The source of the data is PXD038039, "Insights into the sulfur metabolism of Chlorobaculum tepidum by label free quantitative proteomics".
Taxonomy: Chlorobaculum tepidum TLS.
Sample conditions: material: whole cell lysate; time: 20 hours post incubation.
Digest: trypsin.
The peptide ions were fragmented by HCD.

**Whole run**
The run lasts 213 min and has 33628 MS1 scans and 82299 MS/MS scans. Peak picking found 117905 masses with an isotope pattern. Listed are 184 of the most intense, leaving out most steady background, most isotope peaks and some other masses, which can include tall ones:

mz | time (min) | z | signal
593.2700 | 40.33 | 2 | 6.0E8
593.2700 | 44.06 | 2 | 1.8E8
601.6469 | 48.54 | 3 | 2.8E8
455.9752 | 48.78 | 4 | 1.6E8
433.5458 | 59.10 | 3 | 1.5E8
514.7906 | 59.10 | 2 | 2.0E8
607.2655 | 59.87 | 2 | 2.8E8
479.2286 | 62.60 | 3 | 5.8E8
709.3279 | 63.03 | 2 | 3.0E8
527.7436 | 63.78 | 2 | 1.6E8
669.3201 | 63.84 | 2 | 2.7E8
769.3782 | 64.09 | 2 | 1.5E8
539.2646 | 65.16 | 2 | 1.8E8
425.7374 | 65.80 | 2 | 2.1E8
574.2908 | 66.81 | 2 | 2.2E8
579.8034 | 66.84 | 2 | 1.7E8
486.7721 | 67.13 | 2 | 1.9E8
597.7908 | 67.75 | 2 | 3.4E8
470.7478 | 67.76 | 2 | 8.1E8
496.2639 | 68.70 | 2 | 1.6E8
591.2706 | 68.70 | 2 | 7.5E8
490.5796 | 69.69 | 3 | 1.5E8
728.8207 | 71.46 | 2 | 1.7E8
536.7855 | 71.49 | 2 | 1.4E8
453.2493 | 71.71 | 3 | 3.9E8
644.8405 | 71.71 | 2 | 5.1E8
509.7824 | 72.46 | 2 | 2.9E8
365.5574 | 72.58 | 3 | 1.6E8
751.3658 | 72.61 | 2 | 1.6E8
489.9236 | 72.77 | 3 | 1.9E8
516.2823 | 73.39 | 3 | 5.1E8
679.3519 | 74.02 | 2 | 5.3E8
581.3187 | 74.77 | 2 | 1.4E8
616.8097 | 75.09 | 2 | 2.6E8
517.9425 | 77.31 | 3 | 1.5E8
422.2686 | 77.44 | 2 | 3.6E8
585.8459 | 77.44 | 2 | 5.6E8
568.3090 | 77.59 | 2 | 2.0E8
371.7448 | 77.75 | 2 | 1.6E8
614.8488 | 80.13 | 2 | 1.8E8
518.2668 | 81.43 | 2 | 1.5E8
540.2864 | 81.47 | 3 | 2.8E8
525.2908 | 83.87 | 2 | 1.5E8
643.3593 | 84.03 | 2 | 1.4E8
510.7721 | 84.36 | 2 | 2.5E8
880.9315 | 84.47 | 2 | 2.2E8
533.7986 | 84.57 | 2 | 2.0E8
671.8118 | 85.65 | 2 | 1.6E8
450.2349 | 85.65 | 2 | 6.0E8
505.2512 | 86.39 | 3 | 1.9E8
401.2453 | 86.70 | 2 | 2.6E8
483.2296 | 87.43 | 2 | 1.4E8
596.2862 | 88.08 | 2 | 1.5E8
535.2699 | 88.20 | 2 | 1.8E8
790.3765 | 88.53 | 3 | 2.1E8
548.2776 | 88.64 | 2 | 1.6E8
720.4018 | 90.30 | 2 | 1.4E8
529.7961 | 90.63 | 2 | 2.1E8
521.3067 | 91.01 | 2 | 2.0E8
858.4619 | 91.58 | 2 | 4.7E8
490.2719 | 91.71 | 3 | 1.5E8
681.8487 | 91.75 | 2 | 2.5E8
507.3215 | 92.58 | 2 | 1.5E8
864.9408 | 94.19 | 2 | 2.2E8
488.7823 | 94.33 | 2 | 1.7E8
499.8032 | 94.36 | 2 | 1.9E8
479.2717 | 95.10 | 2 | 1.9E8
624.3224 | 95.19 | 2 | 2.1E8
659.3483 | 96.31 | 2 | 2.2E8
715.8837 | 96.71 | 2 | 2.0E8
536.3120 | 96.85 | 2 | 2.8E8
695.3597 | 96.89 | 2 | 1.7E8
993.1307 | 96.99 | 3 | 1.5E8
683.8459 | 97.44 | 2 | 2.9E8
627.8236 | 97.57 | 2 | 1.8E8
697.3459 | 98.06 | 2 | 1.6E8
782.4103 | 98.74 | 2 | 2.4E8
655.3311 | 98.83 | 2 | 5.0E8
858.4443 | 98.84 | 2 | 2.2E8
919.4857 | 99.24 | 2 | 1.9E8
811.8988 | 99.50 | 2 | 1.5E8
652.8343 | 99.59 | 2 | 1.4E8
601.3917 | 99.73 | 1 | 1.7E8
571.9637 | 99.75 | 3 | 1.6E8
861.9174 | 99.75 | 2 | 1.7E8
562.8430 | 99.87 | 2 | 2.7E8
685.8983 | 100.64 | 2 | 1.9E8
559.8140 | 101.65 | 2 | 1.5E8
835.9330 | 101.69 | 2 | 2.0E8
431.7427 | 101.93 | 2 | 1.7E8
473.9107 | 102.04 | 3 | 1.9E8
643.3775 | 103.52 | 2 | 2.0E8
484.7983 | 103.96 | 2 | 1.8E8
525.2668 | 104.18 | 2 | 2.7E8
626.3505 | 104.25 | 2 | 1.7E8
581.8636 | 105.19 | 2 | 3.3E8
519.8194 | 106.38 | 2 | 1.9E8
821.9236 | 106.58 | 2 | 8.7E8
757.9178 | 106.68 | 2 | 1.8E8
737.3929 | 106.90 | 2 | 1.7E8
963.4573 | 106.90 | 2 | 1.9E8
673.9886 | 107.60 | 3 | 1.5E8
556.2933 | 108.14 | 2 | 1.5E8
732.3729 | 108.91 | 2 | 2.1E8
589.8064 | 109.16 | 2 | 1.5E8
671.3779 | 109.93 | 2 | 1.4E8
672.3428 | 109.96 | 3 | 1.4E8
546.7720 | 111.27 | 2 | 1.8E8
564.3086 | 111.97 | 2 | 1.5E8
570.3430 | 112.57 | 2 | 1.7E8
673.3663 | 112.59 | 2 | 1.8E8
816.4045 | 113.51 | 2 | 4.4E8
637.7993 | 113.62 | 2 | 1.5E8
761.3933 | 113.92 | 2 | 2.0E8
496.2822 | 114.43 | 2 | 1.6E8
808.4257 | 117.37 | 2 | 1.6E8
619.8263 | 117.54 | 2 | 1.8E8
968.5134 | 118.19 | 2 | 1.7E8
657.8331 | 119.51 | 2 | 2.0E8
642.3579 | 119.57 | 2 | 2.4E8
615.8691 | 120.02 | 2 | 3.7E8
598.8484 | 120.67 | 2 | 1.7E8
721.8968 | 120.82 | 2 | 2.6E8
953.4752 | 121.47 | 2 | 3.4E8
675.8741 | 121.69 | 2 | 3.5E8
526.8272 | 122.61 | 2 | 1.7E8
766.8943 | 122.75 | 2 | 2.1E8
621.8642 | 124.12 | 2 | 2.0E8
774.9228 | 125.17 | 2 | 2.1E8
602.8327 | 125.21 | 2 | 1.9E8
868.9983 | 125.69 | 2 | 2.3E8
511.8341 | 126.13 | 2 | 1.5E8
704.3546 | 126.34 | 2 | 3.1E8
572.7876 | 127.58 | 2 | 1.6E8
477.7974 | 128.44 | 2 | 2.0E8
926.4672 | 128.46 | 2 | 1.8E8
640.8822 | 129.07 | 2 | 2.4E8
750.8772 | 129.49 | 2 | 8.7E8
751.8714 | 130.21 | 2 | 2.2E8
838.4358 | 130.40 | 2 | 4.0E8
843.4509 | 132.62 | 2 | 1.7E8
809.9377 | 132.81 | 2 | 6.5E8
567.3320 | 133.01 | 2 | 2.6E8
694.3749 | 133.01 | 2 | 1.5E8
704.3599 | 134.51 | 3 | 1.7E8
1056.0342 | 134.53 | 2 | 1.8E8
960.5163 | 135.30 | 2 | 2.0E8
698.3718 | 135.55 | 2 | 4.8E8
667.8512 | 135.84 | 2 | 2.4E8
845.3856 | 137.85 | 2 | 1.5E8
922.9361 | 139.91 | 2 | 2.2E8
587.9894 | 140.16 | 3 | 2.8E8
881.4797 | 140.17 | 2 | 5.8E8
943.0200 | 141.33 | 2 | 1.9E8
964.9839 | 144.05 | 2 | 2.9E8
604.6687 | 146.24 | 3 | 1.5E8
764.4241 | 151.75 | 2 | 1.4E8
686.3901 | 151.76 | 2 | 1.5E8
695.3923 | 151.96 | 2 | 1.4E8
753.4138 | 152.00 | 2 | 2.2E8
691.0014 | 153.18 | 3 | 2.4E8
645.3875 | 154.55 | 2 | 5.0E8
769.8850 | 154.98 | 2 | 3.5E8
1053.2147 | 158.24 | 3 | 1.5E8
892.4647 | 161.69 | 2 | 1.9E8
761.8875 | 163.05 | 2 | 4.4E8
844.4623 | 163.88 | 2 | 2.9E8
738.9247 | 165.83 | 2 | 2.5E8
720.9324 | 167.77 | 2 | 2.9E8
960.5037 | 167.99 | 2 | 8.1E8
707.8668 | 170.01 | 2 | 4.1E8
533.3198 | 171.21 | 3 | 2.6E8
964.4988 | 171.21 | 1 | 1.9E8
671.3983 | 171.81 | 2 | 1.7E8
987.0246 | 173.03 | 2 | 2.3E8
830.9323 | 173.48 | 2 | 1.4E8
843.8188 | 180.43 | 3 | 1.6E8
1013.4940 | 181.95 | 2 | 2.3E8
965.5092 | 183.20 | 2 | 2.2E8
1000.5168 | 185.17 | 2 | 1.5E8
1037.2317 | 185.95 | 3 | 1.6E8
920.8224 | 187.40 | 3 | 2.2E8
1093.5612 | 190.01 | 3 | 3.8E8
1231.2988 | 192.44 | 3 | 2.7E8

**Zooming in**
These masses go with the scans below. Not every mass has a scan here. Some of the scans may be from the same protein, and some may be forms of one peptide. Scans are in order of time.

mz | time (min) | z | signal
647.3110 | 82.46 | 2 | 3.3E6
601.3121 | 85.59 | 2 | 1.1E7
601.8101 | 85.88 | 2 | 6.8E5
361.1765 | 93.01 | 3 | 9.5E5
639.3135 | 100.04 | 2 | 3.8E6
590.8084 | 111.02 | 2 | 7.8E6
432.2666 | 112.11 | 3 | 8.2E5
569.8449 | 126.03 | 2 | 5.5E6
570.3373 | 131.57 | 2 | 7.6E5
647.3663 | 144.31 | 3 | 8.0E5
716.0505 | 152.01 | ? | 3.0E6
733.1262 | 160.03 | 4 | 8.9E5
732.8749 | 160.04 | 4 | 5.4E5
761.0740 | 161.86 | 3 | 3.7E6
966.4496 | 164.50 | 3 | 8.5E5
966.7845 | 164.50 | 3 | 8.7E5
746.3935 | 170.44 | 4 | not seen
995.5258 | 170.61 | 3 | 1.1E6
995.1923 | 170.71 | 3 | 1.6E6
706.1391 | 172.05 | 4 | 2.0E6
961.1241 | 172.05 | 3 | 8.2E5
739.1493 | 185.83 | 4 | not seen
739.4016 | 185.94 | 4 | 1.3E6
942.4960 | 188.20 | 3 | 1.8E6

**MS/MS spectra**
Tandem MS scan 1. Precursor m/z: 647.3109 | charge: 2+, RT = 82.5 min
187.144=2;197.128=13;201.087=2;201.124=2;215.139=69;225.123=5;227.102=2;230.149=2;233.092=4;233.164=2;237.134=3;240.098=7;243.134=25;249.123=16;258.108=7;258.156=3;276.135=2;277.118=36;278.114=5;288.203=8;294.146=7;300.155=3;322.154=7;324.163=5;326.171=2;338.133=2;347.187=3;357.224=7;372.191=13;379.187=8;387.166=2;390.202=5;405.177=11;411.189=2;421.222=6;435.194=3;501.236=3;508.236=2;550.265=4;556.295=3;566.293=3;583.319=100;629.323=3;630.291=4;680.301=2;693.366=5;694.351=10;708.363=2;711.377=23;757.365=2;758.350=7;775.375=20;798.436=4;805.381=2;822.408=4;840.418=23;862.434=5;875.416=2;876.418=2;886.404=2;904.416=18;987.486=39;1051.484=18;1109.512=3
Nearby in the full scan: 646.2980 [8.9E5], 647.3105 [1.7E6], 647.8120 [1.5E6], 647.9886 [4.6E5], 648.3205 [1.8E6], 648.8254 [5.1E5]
Marked peaks: 215.139: a2; 225.123: b2-18; 243.134: b2; 258.156: y2-64; 322.154: y2; 324.163: y5^2; 326.171: internal PEV; 357.224: y3-64; 372.191: b3-18; 379.187: y6-18^2; 387.166: internal FEQ-18; 390.202: b3; 405.177: internal FEQ; 421.222: y3; 501.236: b4-18; 550.265: y4; 583.319: y5-64; 630.291: y5-17; 711.377: y6-64; 757.365: y6-18; 758.350: y6-17; 775.375: y6; 840.418: y7-64; 886.404: y7-18; 904.416: y7; 987.486: y8-64; 1051.484: y8
Match: EIFEQPEVM(ox)R
Confidence: very strong
Protein: Glutamine--fructose-6-phosphate aminotransferase [isomerizing] (glmS, Q8KG38)

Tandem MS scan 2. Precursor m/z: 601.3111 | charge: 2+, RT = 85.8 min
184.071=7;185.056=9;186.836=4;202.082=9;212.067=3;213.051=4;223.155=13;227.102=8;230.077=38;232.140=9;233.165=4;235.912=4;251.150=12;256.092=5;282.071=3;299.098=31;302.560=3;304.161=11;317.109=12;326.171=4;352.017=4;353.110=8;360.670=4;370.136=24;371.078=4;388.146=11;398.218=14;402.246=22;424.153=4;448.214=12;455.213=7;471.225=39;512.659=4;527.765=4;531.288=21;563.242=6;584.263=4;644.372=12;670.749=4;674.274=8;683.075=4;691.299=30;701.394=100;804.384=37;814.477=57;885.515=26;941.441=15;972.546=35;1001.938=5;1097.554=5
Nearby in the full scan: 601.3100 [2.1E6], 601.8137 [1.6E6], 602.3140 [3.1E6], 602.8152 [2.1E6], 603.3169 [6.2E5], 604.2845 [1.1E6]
Marked peaks: 202.082: a2; 212.067: b2-18; 213.051: b2-17; 230.077: b2; 299.098: b3-18; 317.109: b3; 370.136: b4-18; 388.146: b4; 402.246: y4; 531.288: y5; 644.372: y6; 701.394: y7; 814.477: y8; 885.515: y9; 972.546: y10
Match: NDSALGLEGAVR
Confidence: very strong
Protein: Glutamine--fructose-6-phosphate aminotransferase [isomerizing] (glmS, Q8KG38)

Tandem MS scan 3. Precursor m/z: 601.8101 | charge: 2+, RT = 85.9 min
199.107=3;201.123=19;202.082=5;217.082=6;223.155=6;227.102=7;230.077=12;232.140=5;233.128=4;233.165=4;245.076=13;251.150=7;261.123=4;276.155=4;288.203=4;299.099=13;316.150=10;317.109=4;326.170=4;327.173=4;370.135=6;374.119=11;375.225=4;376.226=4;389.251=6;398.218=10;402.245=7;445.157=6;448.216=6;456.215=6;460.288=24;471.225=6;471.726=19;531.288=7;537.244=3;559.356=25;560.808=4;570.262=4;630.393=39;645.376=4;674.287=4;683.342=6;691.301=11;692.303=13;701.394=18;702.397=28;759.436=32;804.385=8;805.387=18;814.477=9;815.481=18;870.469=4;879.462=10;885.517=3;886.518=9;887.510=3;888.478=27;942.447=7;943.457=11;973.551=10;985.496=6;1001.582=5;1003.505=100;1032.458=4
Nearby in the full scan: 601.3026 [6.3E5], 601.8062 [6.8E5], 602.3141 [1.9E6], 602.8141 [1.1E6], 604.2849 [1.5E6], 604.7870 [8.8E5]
Marked peaks: 202.082: a2; 230.077: b2; 299.099: b3-18; 317.109: b3; 370.135: b4-18; 402.245: y4; 531.288: y5; 701.394: y7; 702.397: y7+i; 814.477: y8; 815.481: y8+i; 885.517: y9; 886.518: y9+i
Match: NDSALGLEGAVR as its M+1 isotope
Confidence: strong
Protein: Glutamine--fructose-6-phosphate aminotransferase [isomerizing] (glmS, Q8KG38)

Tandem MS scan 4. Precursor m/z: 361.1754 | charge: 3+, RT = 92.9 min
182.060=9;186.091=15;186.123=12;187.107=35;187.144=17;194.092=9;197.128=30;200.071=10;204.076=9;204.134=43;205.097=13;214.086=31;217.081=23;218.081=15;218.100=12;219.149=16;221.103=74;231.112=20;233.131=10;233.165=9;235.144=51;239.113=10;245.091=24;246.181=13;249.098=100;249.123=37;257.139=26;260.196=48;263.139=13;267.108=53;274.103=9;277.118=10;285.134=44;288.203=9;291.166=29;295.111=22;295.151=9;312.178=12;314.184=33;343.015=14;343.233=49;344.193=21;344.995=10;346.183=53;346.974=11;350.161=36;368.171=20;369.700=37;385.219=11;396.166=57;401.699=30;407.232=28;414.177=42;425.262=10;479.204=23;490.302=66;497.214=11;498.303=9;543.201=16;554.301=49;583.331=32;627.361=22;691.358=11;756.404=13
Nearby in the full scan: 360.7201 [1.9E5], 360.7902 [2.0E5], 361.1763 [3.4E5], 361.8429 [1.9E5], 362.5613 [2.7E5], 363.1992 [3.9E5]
Marked peaks: 260.196: y2; 314.184: y5-64^2; 343.233: y3-64; 346.183: y5^2; 401.699: y6-18^2; 407.232: y3; 490.302: y4-64; 554.301: y4; 627.361: y5-64; 691.358: y5; 756.404: y6-64
Match: GGFEHFM(ox)LK
Confidence: strong
Protein: Glutamine--fructose-6-phosphate aminotransferase [isomerizing] (glmS, Q8KG38)

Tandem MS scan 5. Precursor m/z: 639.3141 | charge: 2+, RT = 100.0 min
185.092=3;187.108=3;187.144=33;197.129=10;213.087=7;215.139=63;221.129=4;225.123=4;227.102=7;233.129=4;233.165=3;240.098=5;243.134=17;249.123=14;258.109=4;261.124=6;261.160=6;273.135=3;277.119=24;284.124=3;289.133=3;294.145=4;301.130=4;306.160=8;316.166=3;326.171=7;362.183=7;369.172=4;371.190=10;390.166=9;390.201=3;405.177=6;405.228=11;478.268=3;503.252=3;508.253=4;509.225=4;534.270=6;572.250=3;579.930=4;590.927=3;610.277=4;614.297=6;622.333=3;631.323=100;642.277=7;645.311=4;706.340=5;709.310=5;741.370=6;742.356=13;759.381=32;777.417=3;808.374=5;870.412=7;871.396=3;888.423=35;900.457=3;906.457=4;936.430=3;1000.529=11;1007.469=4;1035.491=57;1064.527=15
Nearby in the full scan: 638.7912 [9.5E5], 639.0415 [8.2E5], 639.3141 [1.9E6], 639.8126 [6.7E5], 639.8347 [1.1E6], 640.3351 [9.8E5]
Relative to scan 1, the neutral mass is about 15.99 Da lighter. Recurring here: scan 1's b2 and b3. Shifted by that mass, divided by the ion's charge: scan 1's y2 to 306.160, y3 to 405.228, y4 to 534.270, y5^2 to 316.166, y6 to 759.381.
Marked peaks: 215.139: a2; 225.123: b2-18; 227.102: internal PE; 233.165: internal IF-28; 240.098: internal EQ-18; 243.134: b2; 249.123: internal FE-28; 258.109: internal EQ; 261.160: internal IF; 277.119: internal FE; 289.133: y2-17; 306.160: y2; 316.166: y5^2; 326.171: internal PEV; 371.190: y6-18^2; 390.201: b3; 405.177: internal FEQ; 405.228: y3; 534.270: y4; 614.297: y5-17; 631.323: y5; 741.370: y6-18; 742.356: y6-17; 759.381: y6; 870.412: y7-18; 871.396: y7-17; 888.423: y7; 1035.491: y8
Match: EIFEQPEVMR
Confidence: very strong
Protein: Glutamine--fructose-6-phosphate aminotransferase [isomerizing] (glmS, Q8KG38)
Probably co-isolated: TISAEEAVM(ox)AIK (2+), giving 478.268: y4; 777.417: y7; 906.457: y8; 1064.527: y10

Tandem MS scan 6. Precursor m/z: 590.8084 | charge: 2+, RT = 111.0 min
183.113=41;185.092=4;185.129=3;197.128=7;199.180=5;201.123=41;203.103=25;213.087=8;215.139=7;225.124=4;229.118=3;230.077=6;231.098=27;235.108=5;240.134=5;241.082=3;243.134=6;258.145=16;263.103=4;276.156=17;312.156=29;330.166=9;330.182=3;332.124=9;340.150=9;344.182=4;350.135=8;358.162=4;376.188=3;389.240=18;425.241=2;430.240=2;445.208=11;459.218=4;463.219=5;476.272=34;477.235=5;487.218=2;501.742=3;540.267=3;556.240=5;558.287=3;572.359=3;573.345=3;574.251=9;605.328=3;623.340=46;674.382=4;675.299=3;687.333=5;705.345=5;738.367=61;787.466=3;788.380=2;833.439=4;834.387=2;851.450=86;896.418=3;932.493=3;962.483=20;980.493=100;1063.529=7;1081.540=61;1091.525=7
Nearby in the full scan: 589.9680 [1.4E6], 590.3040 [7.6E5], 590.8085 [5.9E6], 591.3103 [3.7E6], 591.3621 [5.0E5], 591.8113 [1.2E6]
Marked peaks: 183.113: b2-18; 201.123: b2; 203.103: internal TE-28; 213.087: internal TE-18; 215.139: internal EL-28; 225.124: internal EL-18; 229.118: internal LD; 231.098: internal TE; 235.108: internal FS; 243.134: internal EL; 258.145: y2-18; 263.103: internal DF; 276.156: y2; 312.156: b3-18; 330.166: b3; 332.124: internal DFS-18; 340.150: internal ELD-18; 344.182: internal TEL; 350.135: internal DFS; 358.162: internal ELD; 376.188: internal LDF; 389.240: y3; 425.241: b4-18; 463.219: internal LDFS; 476.272: y4; 477.235: internal FSLE; 540.267: b5-18; 605.328: y5-18; 623.340: y5; 687.333: b6-18; 705.345: b6; 738.367: y6; 833.439: y7-18; 851.450: y7; 962.483: y8-18; 980.493: y8; 1063.529: y9-18; 1081.540: y9
Match: VTELDFSLEK
Confidence: very strong
Protein: Glutamine--fructose-6-phosphate aminotransferase [isomerizing] (glmS, Q8KG38)

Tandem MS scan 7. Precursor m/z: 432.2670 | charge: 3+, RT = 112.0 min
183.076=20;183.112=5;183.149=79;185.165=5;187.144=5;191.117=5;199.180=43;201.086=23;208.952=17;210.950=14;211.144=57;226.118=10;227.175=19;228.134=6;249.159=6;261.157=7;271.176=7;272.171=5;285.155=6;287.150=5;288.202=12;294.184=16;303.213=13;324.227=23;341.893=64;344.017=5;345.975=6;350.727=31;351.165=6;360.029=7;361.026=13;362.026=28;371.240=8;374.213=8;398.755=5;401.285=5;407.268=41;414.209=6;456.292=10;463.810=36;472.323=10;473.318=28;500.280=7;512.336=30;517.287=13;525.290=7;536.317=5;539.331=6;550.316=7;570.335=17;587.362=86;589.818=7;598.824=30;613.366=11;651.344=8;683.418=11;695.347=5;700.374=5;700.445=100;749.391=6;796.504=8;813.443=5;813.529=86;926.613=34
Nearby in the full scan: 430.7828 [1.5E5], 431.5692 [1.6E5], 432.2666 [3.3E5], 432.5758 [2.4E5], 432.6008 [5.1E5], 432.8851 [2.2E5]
Marked peaks: 183.076: b2-18; 183.149: internal PL-28; 199.180: internal LL-28; 201.086: b2; 211.144: internal PL; 227.175: internal LL; 228.134: internal LN; 285.155: internal LNG; 294.184: y5^2; 303.213: y2; 324.227: internal PLL; 341.893: y9^3; 350.727: y6^2; 351.165: b4-18; 398.755: y7-17^2; 407.268: y7^2; 456.292: y4-17; 463.810: y8^2; 473.318: y4; 512.336: y9^2; 570.335: y5-17; 587.362: y5; 683.418: y6-17; 700.445: y6; 796.504: y7-17; 813.529: y7; 926.613: y8
Match: EAAPLLLNGLKR
Confidence: very strong
Protein: Glutamine--fructose-6-phosphate aminotransferase [isomerizing] (glmS, Q8KG38)

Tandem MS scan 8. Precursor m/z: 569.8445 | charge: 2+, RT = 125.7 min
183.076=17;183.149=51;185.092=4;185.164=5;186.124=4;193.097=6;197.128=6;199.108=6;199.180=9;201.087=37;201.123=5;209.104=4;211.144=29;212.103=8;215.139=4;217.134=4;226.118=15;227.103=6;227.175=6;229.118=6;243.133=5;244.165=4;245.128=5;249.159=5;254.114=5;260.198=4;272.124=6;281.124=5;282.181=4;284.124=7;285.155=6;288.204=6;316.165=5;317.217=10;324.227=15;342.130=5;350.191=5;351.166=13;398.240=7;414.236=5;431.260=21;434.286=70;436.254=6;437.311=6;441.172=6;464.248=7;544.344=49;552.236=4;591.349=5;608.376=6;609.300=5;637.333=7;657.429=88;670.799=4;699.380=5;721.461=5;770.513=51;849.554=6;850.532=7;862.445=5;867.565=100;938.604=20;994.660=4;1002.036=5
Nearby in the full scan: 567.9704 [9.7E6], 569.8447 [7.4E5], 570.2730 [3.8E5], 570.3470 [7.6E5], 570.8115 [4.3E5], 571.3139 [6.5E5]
Compared with scan 7, this peptide measures about 156.10 Da lighter. The peaks in common include that scan's b2. Shifted by that mass: that scan's y4 to 317.217 (y3 here), y5 to 431.260 (y4 here), y6 to 544.344 (y5 here), y7 to 657.429 (y6 here), y8 to 770.513 (y7 here).
Marked peaks: 183.076: b2-18; 183.149: internal PL-28; 199.180: internal LL-28; 201.087: b2; 211.144: internal PL; 227.175: internal LL; 254.114: b3-18; 260.198: y2; 272.124: b3; 282.181: internal APL; 285.155: internal LNG; 317.217: y3; 324.227: internal PLL; 351.166: b4-18; 398.240: internal LLNG; 414.236: y4-17; 431.260: y4; 434.286: y8^2; 437.311: internal PLLL; 464.248: b5-18; 544.344: y5; 608.376: internal PLLLNG; 657.429: y6; 770.513: y7; 850.532: y8-17; 867.565: y8; 938.604: y9
Match: EAAPLLLNGLK
Confidence: very strong
Protein: Glutamine--fructose-6-phosphate aminotransferase [isomerizing] (glmS, Q8KG38)

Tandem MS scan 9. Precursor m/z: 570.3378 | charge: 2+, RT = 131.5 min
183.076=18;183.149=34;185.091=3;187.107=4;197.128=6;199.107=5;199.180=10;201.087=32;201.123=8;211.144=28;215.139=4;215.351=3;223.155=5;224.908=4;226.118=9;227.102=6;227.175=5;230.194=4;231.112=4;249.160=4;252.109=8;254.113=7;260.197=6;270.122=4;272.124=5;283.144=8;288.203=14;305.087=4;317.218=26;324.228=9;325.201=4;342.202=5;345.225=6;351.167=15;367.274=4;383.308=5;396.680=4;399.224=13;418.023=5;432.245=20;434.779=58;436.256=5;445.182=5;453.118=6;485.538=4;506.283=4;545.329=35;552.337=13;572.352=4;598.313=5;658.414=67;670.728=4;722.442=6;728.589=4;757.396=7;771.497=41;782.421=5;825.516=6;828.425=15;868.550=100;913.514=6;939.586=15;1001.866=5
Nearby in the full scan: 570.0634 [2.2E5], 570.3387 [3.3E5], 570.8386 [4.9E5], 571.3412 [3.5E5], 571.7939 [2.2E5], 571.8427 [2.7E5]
Relative to scan 8, this peptide measures about 0.99 Da heavier. Recurring here: that scan's b2, b3, y2 and y3. Moved by the same mass: scan 8's y4 to 432.245, y5 to 545.329, y6 to 658.414, y7 to 771.497, y8 to 868.550.
Marked peaks: 183.076: b2-18; 183.149: internal PL-28; 199.180: internal LL-28; 201.087: b2; 211.144: internal PL; 227.175: internal LL; 254.113: b3-18; 260.197: y2; 272.124: b3; 317.218: y3; 324.228: internal PLL; 342.202: internal LLN(deam); 351.167: b4-18; 399.224: internal LLN(deam)G; 432.245: y4; 434.779: y8^2; 545.329: y5; 552.337: internal PLLLN(deam); 658.414: y6; 771.497: y7; 868.550: y8; 939.586: y9
Match: EAAPLLLN(deam)GLK
Confidence: very strong
Protein: Glutamine--fructose-6-phosphate aminotransferase [isomerizing] (glmS, Q8KG38)

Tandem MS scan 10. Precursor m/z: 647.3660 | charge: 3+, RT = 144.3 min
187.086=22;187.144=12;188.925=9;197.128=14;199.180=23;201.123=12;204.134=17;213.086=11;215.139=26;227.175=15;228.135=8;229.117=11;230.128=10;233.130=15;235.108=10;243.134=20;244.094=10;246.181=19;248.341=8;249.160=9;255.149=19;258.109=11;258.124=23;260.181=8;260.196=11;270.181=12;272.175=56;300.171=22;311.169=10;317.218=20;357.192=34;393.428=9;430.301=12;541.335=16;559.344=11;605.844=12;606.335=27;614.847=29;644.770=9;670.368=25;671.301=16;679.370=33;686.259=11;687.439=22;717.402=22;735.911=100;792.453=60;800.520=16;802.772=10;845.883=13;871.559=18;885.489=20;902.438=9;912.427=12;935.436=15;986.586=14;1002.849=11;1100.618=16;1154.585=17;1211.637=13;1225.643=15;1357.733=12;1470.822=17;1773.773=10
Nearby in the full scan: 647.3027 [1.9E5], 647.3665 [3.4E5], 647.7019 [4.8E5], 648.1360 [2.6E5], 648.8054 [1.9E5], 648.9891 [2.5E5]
Marked peaks: 199.180: internal IL-28; 215.139: internal LE-28; 227.175: internal IL; 230.128: internal AW-28; 243.134: internal LE; 246.181: y2; 258.109: internal EQ; 258.124: internal AW; 272.175: internal WI-28; 300.171: internal WI; 317.218: y3; 357.192: b3; 430.301: y4; 541.335: y5-18; 559.344: y5; 605.844: y11-18^2; 606.335: y11-17^2; 614.847: y11^2; 670.368: y12-18^2; 679.370: y12^2; 687.439: y6; 735.911: y13^2; 792.453: y14^2; 800.520: y7; 871.559: y8; 885.489: y15^2; 986.586: y9; 1100.618: y10; 1357.733: y12; 1470.822: y13
Match: VAWILEQNDAIKEIAVK
Confidence: very strong
Protein: Glutamine--fructose-6-phosphate aminotransferase [isomerizing] (glmS, Q8KG38)

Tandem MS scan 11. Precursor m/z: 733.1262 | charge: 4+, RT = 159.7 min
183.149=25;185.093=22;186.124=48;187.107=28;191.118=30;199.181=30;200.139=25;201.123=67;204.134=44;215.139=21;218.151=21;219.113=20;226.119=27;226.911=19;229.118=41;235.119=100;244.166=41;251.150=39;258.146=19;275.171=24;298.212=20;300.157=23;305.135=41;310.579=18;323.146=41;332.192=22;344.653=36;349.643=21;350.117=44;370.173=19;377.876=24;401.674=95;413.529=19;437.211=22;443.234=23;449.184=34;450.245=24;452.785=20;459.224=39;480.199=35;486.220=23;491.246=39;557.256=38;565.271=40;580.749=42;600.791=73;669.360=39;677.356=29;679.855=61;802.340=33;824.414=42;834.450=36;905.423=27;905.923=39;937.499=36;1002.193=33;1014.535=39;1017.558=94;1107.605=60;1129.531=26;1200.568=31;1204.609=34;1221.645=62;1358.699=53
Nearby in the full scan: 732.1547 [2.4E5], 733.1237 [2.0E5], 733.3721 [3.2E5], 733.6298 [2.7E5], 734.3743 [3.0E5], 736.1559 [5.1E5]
Marked peaks: 201.123: y4-17^2; 298.212: internal IAL; 300.157: internal DIA; 305.135: b3-18; 323.146: b3; 344.653: b6^2; 401.674: b7^2; 480.199: internal PHMN; 557.256: b5; 580.749: b11^2; 677.356: y6-18; 679.855: y12^2; 802.340: b7; 824.414: y7; 937.499: y8; 1014.535: y19^2; 1107.605: y10; 1204.609: y11-17; 1221.645: y11; 1358.699: y12
Match: NAHPHMNVSGDIALIHNGIIENYSALK as its M+1 isotope
Confidence: strong
Protein: Glutamine--fructose-6-phosphate aminotransferase [isomerizing] (glmS, Q8KG38)

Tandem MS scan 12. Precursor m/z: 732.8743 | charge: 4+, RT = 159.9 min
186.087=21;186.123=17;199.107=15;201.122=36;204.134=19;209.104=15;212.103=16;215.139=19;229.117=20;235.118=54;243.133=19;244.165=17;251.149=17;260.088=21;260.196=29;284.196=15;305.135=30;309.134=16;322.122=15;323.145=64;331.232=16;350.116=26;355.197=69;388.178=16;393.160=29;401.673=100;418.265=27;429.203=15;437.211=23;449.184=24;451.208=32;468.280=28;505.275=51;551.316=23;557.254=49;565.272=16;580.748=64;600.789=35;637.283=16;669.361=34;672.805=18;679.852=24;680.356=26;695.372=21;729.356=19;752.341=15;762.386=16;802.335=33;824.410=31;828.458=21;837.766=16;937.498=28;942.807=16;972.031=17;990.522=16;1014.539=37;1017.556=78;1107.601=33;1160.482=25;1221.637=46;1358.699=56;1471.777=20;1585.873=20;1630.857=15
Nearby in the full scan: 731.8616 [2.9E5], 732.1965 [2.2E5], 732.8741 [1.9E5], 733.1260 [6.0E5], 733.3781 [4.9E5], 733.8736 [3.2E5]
Marked peaks: 186.087: b2; 201.122: y4-17^2; 209.104: internal AH; 215.139: internal IE-28; 229.117: internal DI; 235.118: internal HP; 243.133: internal IE; 251.149: internal IH; 260.088: internal SGD; 260.196: y2; 284.196: internal GII; 305.135: b3-18; 323.145: b3; 331.232: y3; 393.160: b7-17^2; 401.673: b7^2; 418.265: y4; 451.208: b8^2; 557.254: b5; 580.748: b11^2; 637.283: b12^2; 672.805: b13^2; 679.852: y12^2; 680.356: y12^2+i; 695.372: y6; 729.356: b14^2; 802.335: b7; 824.410: y7; 828.458: y15^2; 937.498: y8; 1014.539: y19^2; 1107.601: y10; 1160.482: b11; 1221.637: y11; 1358.699: y12; 1471.777: y13
Match: NAHPHMNVSGDIALIHNGIIENYSALK
Confidence: very strong
Protein: Glutamine--fructose-6-phosphate aminotransferase [isomerizing] (glmS, Q8KG38)

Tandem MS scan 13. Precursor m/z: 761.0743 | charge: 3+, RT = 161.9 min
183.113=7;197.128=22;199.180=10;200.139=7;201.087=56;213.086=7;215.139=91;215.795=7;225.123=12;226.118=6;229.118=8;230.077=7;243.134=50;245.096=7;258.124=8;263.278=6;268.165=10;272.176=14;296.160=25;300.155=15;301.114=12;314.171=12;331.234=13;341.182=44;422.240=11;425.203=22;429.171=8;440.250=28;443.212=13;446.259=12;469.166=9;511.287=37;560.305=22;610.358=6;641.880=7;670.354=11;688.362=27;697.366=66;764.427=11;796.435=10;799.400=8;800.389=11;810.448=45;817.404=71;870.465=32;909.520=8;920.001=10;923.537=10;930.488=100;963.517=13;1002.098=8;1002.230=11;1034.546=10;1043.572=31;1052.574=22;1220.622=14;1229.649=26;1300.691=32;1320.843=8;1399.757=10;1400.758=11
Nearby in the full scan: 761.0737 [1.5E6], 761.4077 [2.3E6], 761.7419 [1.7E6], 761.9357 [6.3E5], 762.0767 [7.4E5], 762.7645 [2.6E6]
Marked peaks: 197.128: internal VP; 201.087: internal AE; 213.086: internal PD; 215.139: a2; 225.123: b2-18; 229.118: internal EV; 230.077: internal ND; 243.134: b2; 258.124: internal AW; 296.160: b3-18; 300.155: internal AEV; 301.114: internal NDA; 314.171: b3; 331.234: y3; 341.182: internal PDK; 425.203: b4-18; 429.171: internal QNDA; 440.250: internal VPDK; 443.212: b4; 446.259: y4; 511.287: internal PDKVA; 560.305: y5; 670.354: y6-18; 688.362: y6; 697.366: internal PDKVAW; 764.427: y13^2; 799.400: y7-18; 800.389: y7-17; 817.404: y7; 870.465: y15^2; 920.001: y16^2; 930.488: y8; 963.517: b9-18; 1034.546: b10-18; 1043.572: y9; 1052.574: b10; 1220.622: b11-18; 1229.649: y10; 1300.691: y11; 1399.757: y12; 1400.758: y12+i
Match: ELAEVPDKVAWILEQNDAIK
Confidence: very strong
Protein: Glutamine--fructose-6-phosphate aminotransferase [isomerizing] (glmS, Q8KG38)

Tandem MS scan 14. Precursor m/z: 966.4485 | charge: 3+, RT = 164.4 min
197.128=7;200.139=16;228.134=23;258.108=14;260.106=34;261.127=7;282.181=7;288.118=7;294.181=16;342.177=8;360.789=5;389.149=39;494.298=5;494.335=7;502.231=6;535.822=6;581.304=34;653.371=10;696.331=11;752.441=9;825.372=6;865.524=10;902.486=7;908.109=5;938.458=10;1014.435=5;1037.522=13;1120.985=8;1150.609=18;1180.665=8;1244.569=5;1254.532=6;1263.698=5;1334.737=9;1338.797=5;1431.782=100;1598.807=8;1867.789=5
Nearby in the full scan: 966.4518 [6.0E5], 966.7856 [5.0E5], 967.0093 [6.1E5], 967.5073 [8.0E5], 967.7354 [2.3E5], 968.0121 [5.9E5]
Marked peaks: 258.108: b2; 653.371: y5; 752.441: y6; 865.524: y7; 1180.665: y10; 1598.807: y14
Match: QELM(ox)GEGYVFESDTDSEVLVHLIDR
Confidence: strong
Protein: Glutamine--fructose-6-phosphate aminotransferase [isomerizing] (glmS, Q8KG38)

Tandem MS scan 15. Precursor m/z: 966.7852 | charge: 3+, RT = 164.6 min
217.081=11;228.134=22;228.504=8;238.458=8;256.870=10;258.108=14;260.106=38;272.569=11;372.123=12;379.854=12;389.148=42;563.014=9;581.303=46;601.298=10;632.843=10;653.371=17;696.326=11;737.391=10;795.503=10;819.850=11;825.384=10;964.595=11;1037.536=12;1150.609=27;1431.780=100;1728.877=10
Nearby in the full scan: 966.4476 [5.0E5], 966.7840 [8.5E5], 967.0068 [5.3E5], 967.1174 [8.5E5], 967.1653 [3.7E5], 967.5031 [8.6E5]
Marked peaks: 258.108: b2; 653.371: y5; 964.595: y8
Match: QELM(ox)GEGYVFESDTDSEVLVHLIDR as its M+1 isotope
Confidence: weak
Protein: Glutamine--fructose-6-phosphate aminotransferase [isomerizing] (glmS, Q8KG38), if the peptide is right

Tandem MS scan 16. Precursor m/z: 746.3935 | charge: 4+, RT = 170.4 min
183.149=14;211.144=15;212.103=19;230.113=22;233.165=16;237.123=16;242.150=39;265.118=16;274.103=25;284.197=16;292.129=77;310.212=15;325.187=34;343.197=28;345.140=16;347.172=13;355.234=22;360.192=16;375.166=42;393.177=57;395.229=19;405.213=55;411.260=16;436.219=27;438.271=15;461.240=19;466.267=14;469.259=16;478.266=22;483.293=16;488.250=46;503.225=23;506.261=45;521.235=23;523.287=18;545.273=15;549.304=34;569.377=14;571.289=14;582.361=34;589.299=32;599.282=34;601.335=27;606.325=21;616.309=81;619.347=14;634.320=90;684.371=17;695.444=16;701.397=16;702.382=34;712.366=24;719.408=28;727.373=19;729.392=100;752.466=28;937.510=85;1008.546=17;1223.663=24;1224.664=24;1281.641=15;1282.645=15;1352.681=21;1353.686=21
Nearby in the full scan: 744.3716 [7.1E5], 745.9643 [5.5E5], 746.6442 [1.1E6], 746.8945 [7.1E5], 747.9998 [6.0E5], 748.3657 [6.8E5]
Marked peaks: 242.150: b5^2; 274.103: internal ASD; 284.197: internal IGL; 310.212: internal PLV; 345.140: internal ASDA; 466.267: b5-17; 469.259: y8^2; 483.293: b5; 582.361: b6; 589.299: y11-17^2; 695.444: b7; 727.373: y6; 752.466: b8; 937.510: y8; 1008.546: y9; 1223.663: b13; 1224.664: b13+i; 1281.641: y12; 1282.645: y12+i; 1352.681: y13; 1353.686: y13+i
Match: KGSPLVIGLGDGEFFIASDAAPIVEHTNK
Confidence: strong
Protein: Glutamine--fructose-6-phosphate aminotransferase [isomerizing] (glmS, Q8KG38)

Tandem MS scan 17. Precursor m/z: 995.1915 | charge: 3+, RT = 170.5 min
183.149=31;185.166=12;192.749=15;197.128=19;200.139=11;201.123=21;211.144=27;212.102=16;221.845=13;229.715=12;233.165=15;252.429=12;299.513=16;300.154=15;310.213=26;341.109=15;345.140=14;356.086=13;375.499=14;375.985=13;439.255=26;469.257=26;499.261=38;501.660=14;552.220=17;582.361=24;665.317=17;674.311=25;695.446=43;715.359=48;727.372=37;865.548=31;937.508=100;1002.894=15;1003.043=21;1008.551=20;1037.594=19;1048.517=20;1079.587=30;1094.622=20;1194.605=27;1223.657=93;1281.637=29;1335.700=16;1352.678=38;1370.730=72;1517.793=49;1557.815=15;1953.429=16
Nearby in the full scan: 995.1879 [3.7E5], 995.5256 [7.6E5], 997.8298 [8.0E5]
Marked peaks: 183.149: internal PL-28; 211.144: internal PL; 310.213: internal PLV; 345.140: internal ASDA; 439.255: internal PIVE; 469.257: y8^2; 499.261: y4; 582.361: b6; 695.446: b7; 727.372: y6; 865.548: b9; 937.508: y8; 1008.551: y9; 1037.594: b11; 1079.587: y10; 1094.622: b12; 1194.605: y11; 1223.657: b13; 1281.637: y12; 1352.678: y13; 1370.730: b14; 1517.793: b15
Match: KGSPLVIGLGDGEFFIASDAAPIVEHTNK as its M+1 isotope
Confidence: very strong
Protein: Glutamine--fructose-6-phosphate aminotransferase [isomerizing] (glmS, Q8KG38)

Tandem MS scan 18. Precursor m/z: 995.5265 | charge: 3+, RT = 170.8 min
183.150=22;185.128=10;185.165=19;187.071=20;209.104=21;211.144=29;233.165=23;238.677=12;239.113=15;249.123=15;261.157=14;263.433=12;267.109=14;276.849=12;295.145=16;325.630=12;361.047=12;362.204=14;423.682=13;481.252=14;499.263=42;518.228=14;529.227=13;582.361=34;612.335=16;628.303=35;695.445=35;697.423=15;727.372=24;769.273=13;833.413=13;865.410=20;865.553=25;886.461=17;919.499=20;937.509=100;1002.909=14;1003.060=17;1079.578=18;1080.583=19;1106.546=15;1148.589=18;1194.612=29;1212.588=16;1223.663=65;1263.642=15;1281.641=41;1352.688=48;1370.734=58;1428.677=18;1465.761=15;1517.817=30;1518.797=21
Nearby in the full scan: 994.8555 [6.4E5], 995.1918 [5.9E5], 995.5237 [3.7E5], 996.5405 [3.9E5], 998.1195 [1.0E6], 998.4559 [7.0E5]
Marked peaks: 183.150: internal PL-28; 185.128: internal IA; 187.071: internal GE; 211.144: internal PL; 239.113: internal HT; 261.157: y2; 267.109: internal EH; 295.145: internal FF; 362.204: y3; 481.252: y4-18; 499.263: y4; 582.361: b6; 612.335: b13^2; 628.303: y5; 695.445: b7; 727.372: y6; 865.553: b9; 886.461: b18-17^2; 919.499: y8-18; 937.509: y8; 1079.578: y10; 1080.583: y10+i; 1194.612: y11; 1223.663: b13; 1263.642: y12-18; 1281.641: y12; 1352.688: y13; 1370.734: b14; 1465.761: y14; 1517.817: b15
Match: KGSPLVIGLGDGEFFIASDAAPIVEHTNK as its M+2 isotope
Confidence: very strong
Protein: Glutamine--fructose-6-phosphate aminotransferase [isomerizing] (glmS, Q8KG38)

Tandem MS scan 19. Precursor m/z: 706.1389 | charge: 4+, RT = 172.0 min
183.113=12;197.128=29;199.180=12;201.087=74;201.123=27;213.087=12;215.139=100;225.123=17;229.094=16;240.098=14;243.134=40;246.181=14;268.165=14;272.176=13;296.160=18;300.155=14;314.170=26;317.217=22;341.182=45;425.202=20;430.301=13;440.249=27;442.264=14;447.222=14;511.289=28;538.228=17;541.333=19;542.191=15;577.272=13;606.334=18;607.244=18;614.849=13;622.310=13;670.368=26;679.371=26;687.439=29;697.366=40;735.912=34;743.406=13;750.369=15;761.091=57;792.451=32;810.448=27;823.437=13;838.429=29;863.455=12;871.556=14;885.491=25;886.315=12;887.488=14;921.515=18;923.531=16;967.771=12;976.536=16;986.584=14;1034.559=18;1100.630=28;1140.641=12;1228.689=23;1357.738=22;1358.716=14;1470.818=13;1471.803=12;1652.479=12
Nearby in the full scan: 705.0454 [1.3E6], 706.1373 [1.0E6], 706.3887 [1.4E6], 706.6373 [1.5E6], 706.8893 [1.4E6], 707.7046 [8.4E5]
Relative to scan 13, the neutral mass is about 540.33 Da heavier. Recurring here: that scan's b2 and b3. Shifted by that mass: scan 13's y3 to 871.556 (y8 here), y4 to 986.584 (y9 here), y5 to 1100.630 (y10 here), y6 to 1228.689 (y11 here), y7 to 1357.738 (y12 here).
Marked peaks: 197.128: internal VP; 201.087: internal AE; 213.087: internal PD; 215.139: a2; 225.123: b2-18; 243.134: b2; 246.181: y2; 296.160: b3-18; 300.155: internal AEV; 314.170: b3; 317.217: y3; 341.182: internal PDK; 425.202: b4-18; 430.301: y4; 440.249: internal VPDK; 442.264: internal AIKE; 511.289: internal PDKVA; 541.333: y5-18; 606.334: y11-17^2; 614.849: y11^2; 670.368: y12-18^2; 679.371: y12^2; 687.439: y6; 697.366: internal PDKVAW; 735.912: y13^2; 792.451: y14^2; 871.556: y8; 885.491: y15^2; 986.584: y9; 1034.559: b10-18; 1100.630: y10; 1140.641: y20^2; 1228.689: y11; 1357.738: y12; 1470.818: y13
Match: ELAEVPDKVAWILEQNDAIKEIAVK
Confidence: very strong
Protein: Glutamine--fructose-6-phosphate aminotransferase [isomerizing] (glmS, Q8KG38)

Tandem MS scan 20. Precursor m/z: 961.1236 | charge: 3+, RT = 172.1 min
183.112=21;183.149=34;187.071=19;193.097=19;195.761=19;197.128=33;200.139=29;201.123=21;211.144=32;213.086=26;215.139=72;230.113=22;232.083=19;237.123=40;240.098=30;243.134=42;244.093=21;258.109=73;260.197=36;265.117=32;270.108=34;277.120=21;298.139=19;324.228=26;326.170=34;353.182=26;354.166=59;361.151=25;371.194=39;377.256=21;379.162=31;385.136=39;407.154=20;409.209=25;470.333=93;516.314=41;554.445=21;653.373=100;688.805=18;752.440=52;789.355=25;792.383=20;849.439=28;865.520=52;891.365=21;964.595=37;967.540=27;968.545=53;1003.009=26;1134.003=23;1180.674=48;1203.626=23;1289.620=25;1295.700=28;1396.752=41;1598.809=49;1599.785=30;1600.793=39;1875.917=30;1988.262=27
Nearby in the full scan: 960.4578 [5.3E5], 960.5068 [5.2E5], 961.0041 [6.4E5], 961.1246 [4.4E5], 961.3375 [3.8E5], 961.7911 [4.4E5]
Against scan 14, the neutral mass is about 15.97 Da lighter. Recurring here: that scan's b2, y5, y6, y7, y10 and y14.
Marked peaks: 230.113: a2; 240.098: b2-18; 244.093: internal GEG; 258.109: b2; 353.182: b3-18; 354.166: b3-17; 371.194: b3; 407.154: internal GEGY; 516.314: y4; 653.373: y5; 752.440: y6; 865.520: y7; 891.365: b8-17; 964.595: y8; 1180.674: y10; 1295.700: y11; 1396.752: y12; 1598.809: y14
Match: QELMGEGYVFESDTDSEVLVHLIDR
Confidence: strong
Protein: Glutamine--fructose-6-phosphate aminotransferase [isomerizing] (glmS, Q8KG38)

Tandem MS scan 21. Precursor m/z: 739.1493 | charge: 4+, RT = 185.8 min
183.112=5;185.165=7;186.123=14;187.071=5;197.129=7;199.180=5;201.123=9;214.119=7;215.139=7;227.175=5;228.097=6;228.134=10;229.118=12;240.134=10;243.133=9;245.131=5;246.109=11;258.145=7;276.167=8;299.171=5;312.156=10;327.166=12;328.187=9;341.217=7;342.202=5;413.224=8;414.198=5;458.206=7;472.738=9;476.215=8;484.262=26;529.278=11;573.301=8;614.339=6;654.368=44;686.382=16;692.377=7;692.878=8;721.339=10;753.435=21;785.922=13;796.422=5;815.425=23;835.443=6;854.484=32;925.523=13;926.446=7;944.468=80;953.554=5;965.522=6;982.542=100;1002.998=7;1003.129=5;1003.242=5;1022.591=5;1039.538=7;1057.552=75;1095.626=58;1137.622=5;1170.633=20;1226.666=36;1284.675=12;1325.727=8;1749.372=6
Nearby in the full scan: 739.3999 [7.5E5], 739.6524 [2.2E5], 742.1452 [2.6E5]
Marked peaks: 183.112: internal TV-18; 186.123: b2; 199.180: internal LL-28; 201.123: internal TV; 214.119: internal NV; 215.139: internal LE-28; 227.175: internal LL; 228.097: internal SGT-18; 228.134: internal NL; 240.134: internal GTV-18; 243.133: internal LE; 245.131: internal ML; 246.109: internal SGT; 258.145: internal GTV; 276.167: y2; 328.187: y10^3; 341.217: internal LLN; 413.224: y3; 472.738: b9^2; 484.262: y4; 529.278: b10^2; 573.301: b6; 654.368: y6; 686.382: b7; 692.377: b13^2; 692.878: b13^2+i; 753.435: y7; 785.922: y16^2; 815.425: b8; 854.484: y8; 925.523: y9; 944.468: b9; 965.522: y10-17; 982.542: y10; 1039.538: b10-18; 1057.552: b10; 1095.626: y11; 1170.633: b11; 1226.666: y12; 1284.675: b12; 1325.727: y13
Match: KGSVSNLEELLNVSGTVMLGATVGIAHTR
Confidence: very strong
Protein: Glutamine--fructose-6-phosphate aminotransferase [isomerizing] (glmS, Q8KG38)

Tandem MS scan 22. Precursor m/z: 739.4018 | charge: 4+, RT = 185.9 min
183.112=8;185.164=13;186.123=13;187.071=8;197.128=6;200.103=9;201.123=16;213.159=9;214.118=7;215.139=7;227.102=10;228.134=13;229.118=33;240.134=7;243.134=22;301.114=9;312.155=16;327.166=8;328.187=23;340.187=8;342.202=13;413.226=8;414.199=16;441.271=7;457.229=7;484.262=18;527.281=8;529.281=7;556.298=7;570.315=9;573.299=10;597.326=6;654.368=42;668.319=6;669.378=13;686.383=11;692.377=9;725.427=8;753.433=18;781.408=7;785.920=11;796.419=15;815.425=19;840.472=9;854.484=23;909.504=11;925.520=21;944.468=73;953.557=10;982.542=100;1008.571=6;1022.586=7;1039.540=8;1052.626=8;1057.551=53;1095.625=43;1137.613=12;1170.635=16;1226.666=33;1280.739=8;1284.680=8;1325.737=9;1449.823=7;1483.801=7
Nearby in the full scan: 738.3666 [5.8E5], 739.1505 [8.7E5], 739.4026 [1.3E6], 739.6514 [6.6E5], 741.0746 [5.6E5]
Marked peaks: 183.112: internal TV-18; 186.123: b2; 201.123: internal TV; 214.118: internal NV; 215.139: internal LE-28; 228.134: internal NL; 243.134: internal LE; 328.187: y10^3; 413.226: y3; 484.262: y4; 529.281: b10^2; 573.299: b6; 654.368: y6; 686.383: b7; 692.377: b13^2; 753.433: y7; 785.920: y16^2; 815.425: b8; 854.484: y8; 925.520: y9; 944.468: b9; 982.542: y10; 1039.540: b10-18; 1057.551: b10; 1095.625: y11; 1170.635: b11; 1226.666: y12; 1284.680: b12; 1325.737: y13; 1483.801: y15
Match: KGSVSNLEELLNVSGTVMLGATVGIAHTR as its M+1 isotope
Confidence: very strong
Protein: Glutamine--fructose-6-phosphate aminotransferase [isomerizing] (glmS, Q8KG38)

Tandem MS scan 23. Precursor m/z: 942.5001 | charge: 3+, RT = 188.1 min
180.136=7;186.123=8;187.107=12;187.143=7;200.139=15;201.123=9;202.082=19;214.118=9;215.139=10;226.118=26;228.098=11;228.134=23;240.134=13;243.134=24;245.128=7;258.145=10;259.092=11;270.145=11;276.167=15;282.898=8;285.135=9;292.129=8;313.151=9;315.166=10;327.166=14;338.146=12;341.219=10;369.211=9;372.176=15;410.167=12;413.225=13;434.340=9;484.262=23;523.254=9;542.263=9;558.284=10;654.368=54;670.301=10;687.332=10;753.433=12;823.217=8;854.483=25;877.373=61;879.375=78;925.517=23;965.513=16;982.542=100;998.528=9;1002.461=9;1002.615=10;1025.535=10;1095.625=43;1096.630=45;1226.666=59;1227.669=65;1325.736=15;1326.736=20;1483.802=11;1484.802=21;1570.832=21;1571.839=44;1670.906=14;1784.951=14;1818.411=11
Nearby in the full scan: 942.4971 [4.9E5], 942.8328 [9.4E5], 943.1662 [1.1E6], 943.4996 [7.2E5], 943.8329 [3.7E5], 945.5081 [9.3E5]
Compared with scan 21, the neutral mass is about 128.09 Da lighter. The peaks in common include that scan's y6, y7, y8, y9, y10, y11, y12 and y13. Shifted by that mass: that scan's b7 to 558.284 (b6 here), b8 to 687.332 (b7 here).
Marked peaks: 186.123: internal NV-28; 187.107: internal SV; 200.139: internal NL-28; 201.123: internal TV; 202.082: internal SN; 214.118: internal NV; 215.139: internal LE-28; 226.118: b3-18; 228.134: internal NL; 240.134: internal GTV-18; 243.134: internal LE; 258.145: internal GTV; 259.092: internal EE; 276.167: y2; 313.151: b4-18; 315.166: internal SNL; 341.219: internal LLN; 372.176: internal LEE; 413.225: y3; 484.262: y4; 558.284: b6; 654.368: y6; 670.301: b7-17; 687.332: b7; 753.433: y7; 854.483: y8; 925.517: y9; 965.513: y10-17; 982.542: y10; 1095.625: y11; 1096.630: y11+i; 1226.666: y12; 1227.669: y12+i; 1325.736: y13; 1326.736: y13+i; 1483.802: y15; 1570.832: y16
Match: GSVSNLEELLNVSGTVMLGATVGIAHTR
Confidence: very strong
Protein: Glutamine--fructose-6-phosphate aminotransferase [isomerizing] (glmS, Q8KG38)

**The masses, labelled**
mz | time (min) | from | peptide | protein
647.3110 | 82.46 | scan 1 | EIFEQPEVM(ox)R | glmS
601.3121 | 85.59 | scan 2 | NDSALGLEGAVR | glmS
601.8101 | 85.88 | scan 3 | NDSALGLEGAVR as its M+1 isotope | glmS
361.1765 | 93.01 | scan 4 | GGFEHFM(ox)LK | glmS
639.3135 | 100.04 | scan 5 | EIFEQPEVMR | glmS
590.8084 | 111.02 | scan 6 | VTELDFSLEK | glmS
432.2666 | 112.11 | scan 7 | EAAPLLLNGLKR | glmS
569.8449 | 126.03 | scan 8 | EAAPLLLNGLK | glmS
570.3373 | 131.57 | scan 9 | EAAPLLLN(deam)GLK | glmS
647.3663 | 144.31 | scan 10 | VAWILEQNDAIKEIAVK | glmS
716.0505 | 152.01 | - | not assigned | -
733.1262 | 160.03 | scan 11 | NAHPHMNVSGDIALIHNGIIENYSALK as its M+1 isotope | glmS
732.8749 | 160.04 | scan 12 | NAHPHMNVSGDIALIHNGIIENYSALK | glmS
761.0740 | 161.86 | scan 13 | ELAEVPDKVAWILEQNDAIK | glmS
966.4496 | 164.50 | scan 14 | QELM(ox)GEGYVFESDTDSEVLVHLIDR | glmS
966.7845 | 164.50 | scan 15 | QELM(ox)GEGYVFESDTDSEVLVHLIDR as its M+1 isotope (uncertain) | glmS, if the peptide is right
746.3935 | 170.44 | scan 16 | KGSPLVIGLGDGEFFIASDAAPIVEHTNK | glmS
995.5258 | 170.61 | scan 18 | KGSPLVIGLGDGEFFIASDAAPIVEHTNK as its M+2 isotope | glmS
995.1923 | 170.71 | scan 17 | KGSPLVIGLGDGEFFIASDAAPIVEHTNK as its M+1 isotope | glmS
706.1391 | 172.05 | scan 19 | ELAEVPDKVAWILEQNDAIKEIAVK | glmS
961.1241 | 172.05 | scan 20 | QELMGEGYVFESDTDSEVLVHLIDR | glmS
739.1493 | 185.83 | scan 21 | KGSVSNLEELLNVSGTVMLGATVGIAHTR | glmS
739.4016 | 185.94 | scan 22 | KGSVSNLEELLNVSGTVMLGATVGIAHTR as its M+1 isotope | glmS
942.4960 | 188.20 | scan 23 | GSVSNLEELLNVSGTVMLGATVGIAHTR | glmS

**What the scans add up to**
- Scans 1, 2, 3, 4, 5, 6, 7, 8, 9, 10, 11, 12, 13, 14, 16, 17, 18, 19, 20, 21, 22 and 23: 14 peptides of Glutamine--fructose-6-phosphate aminotransferase [isomerizing] (glmS, Q8KG38). These scans cover residues 12-23, 47-75, 86-137, 141-152, 180-208, 239-248, 252-270 and 442-466 of its 614 residues. Scan 15 may belong here too.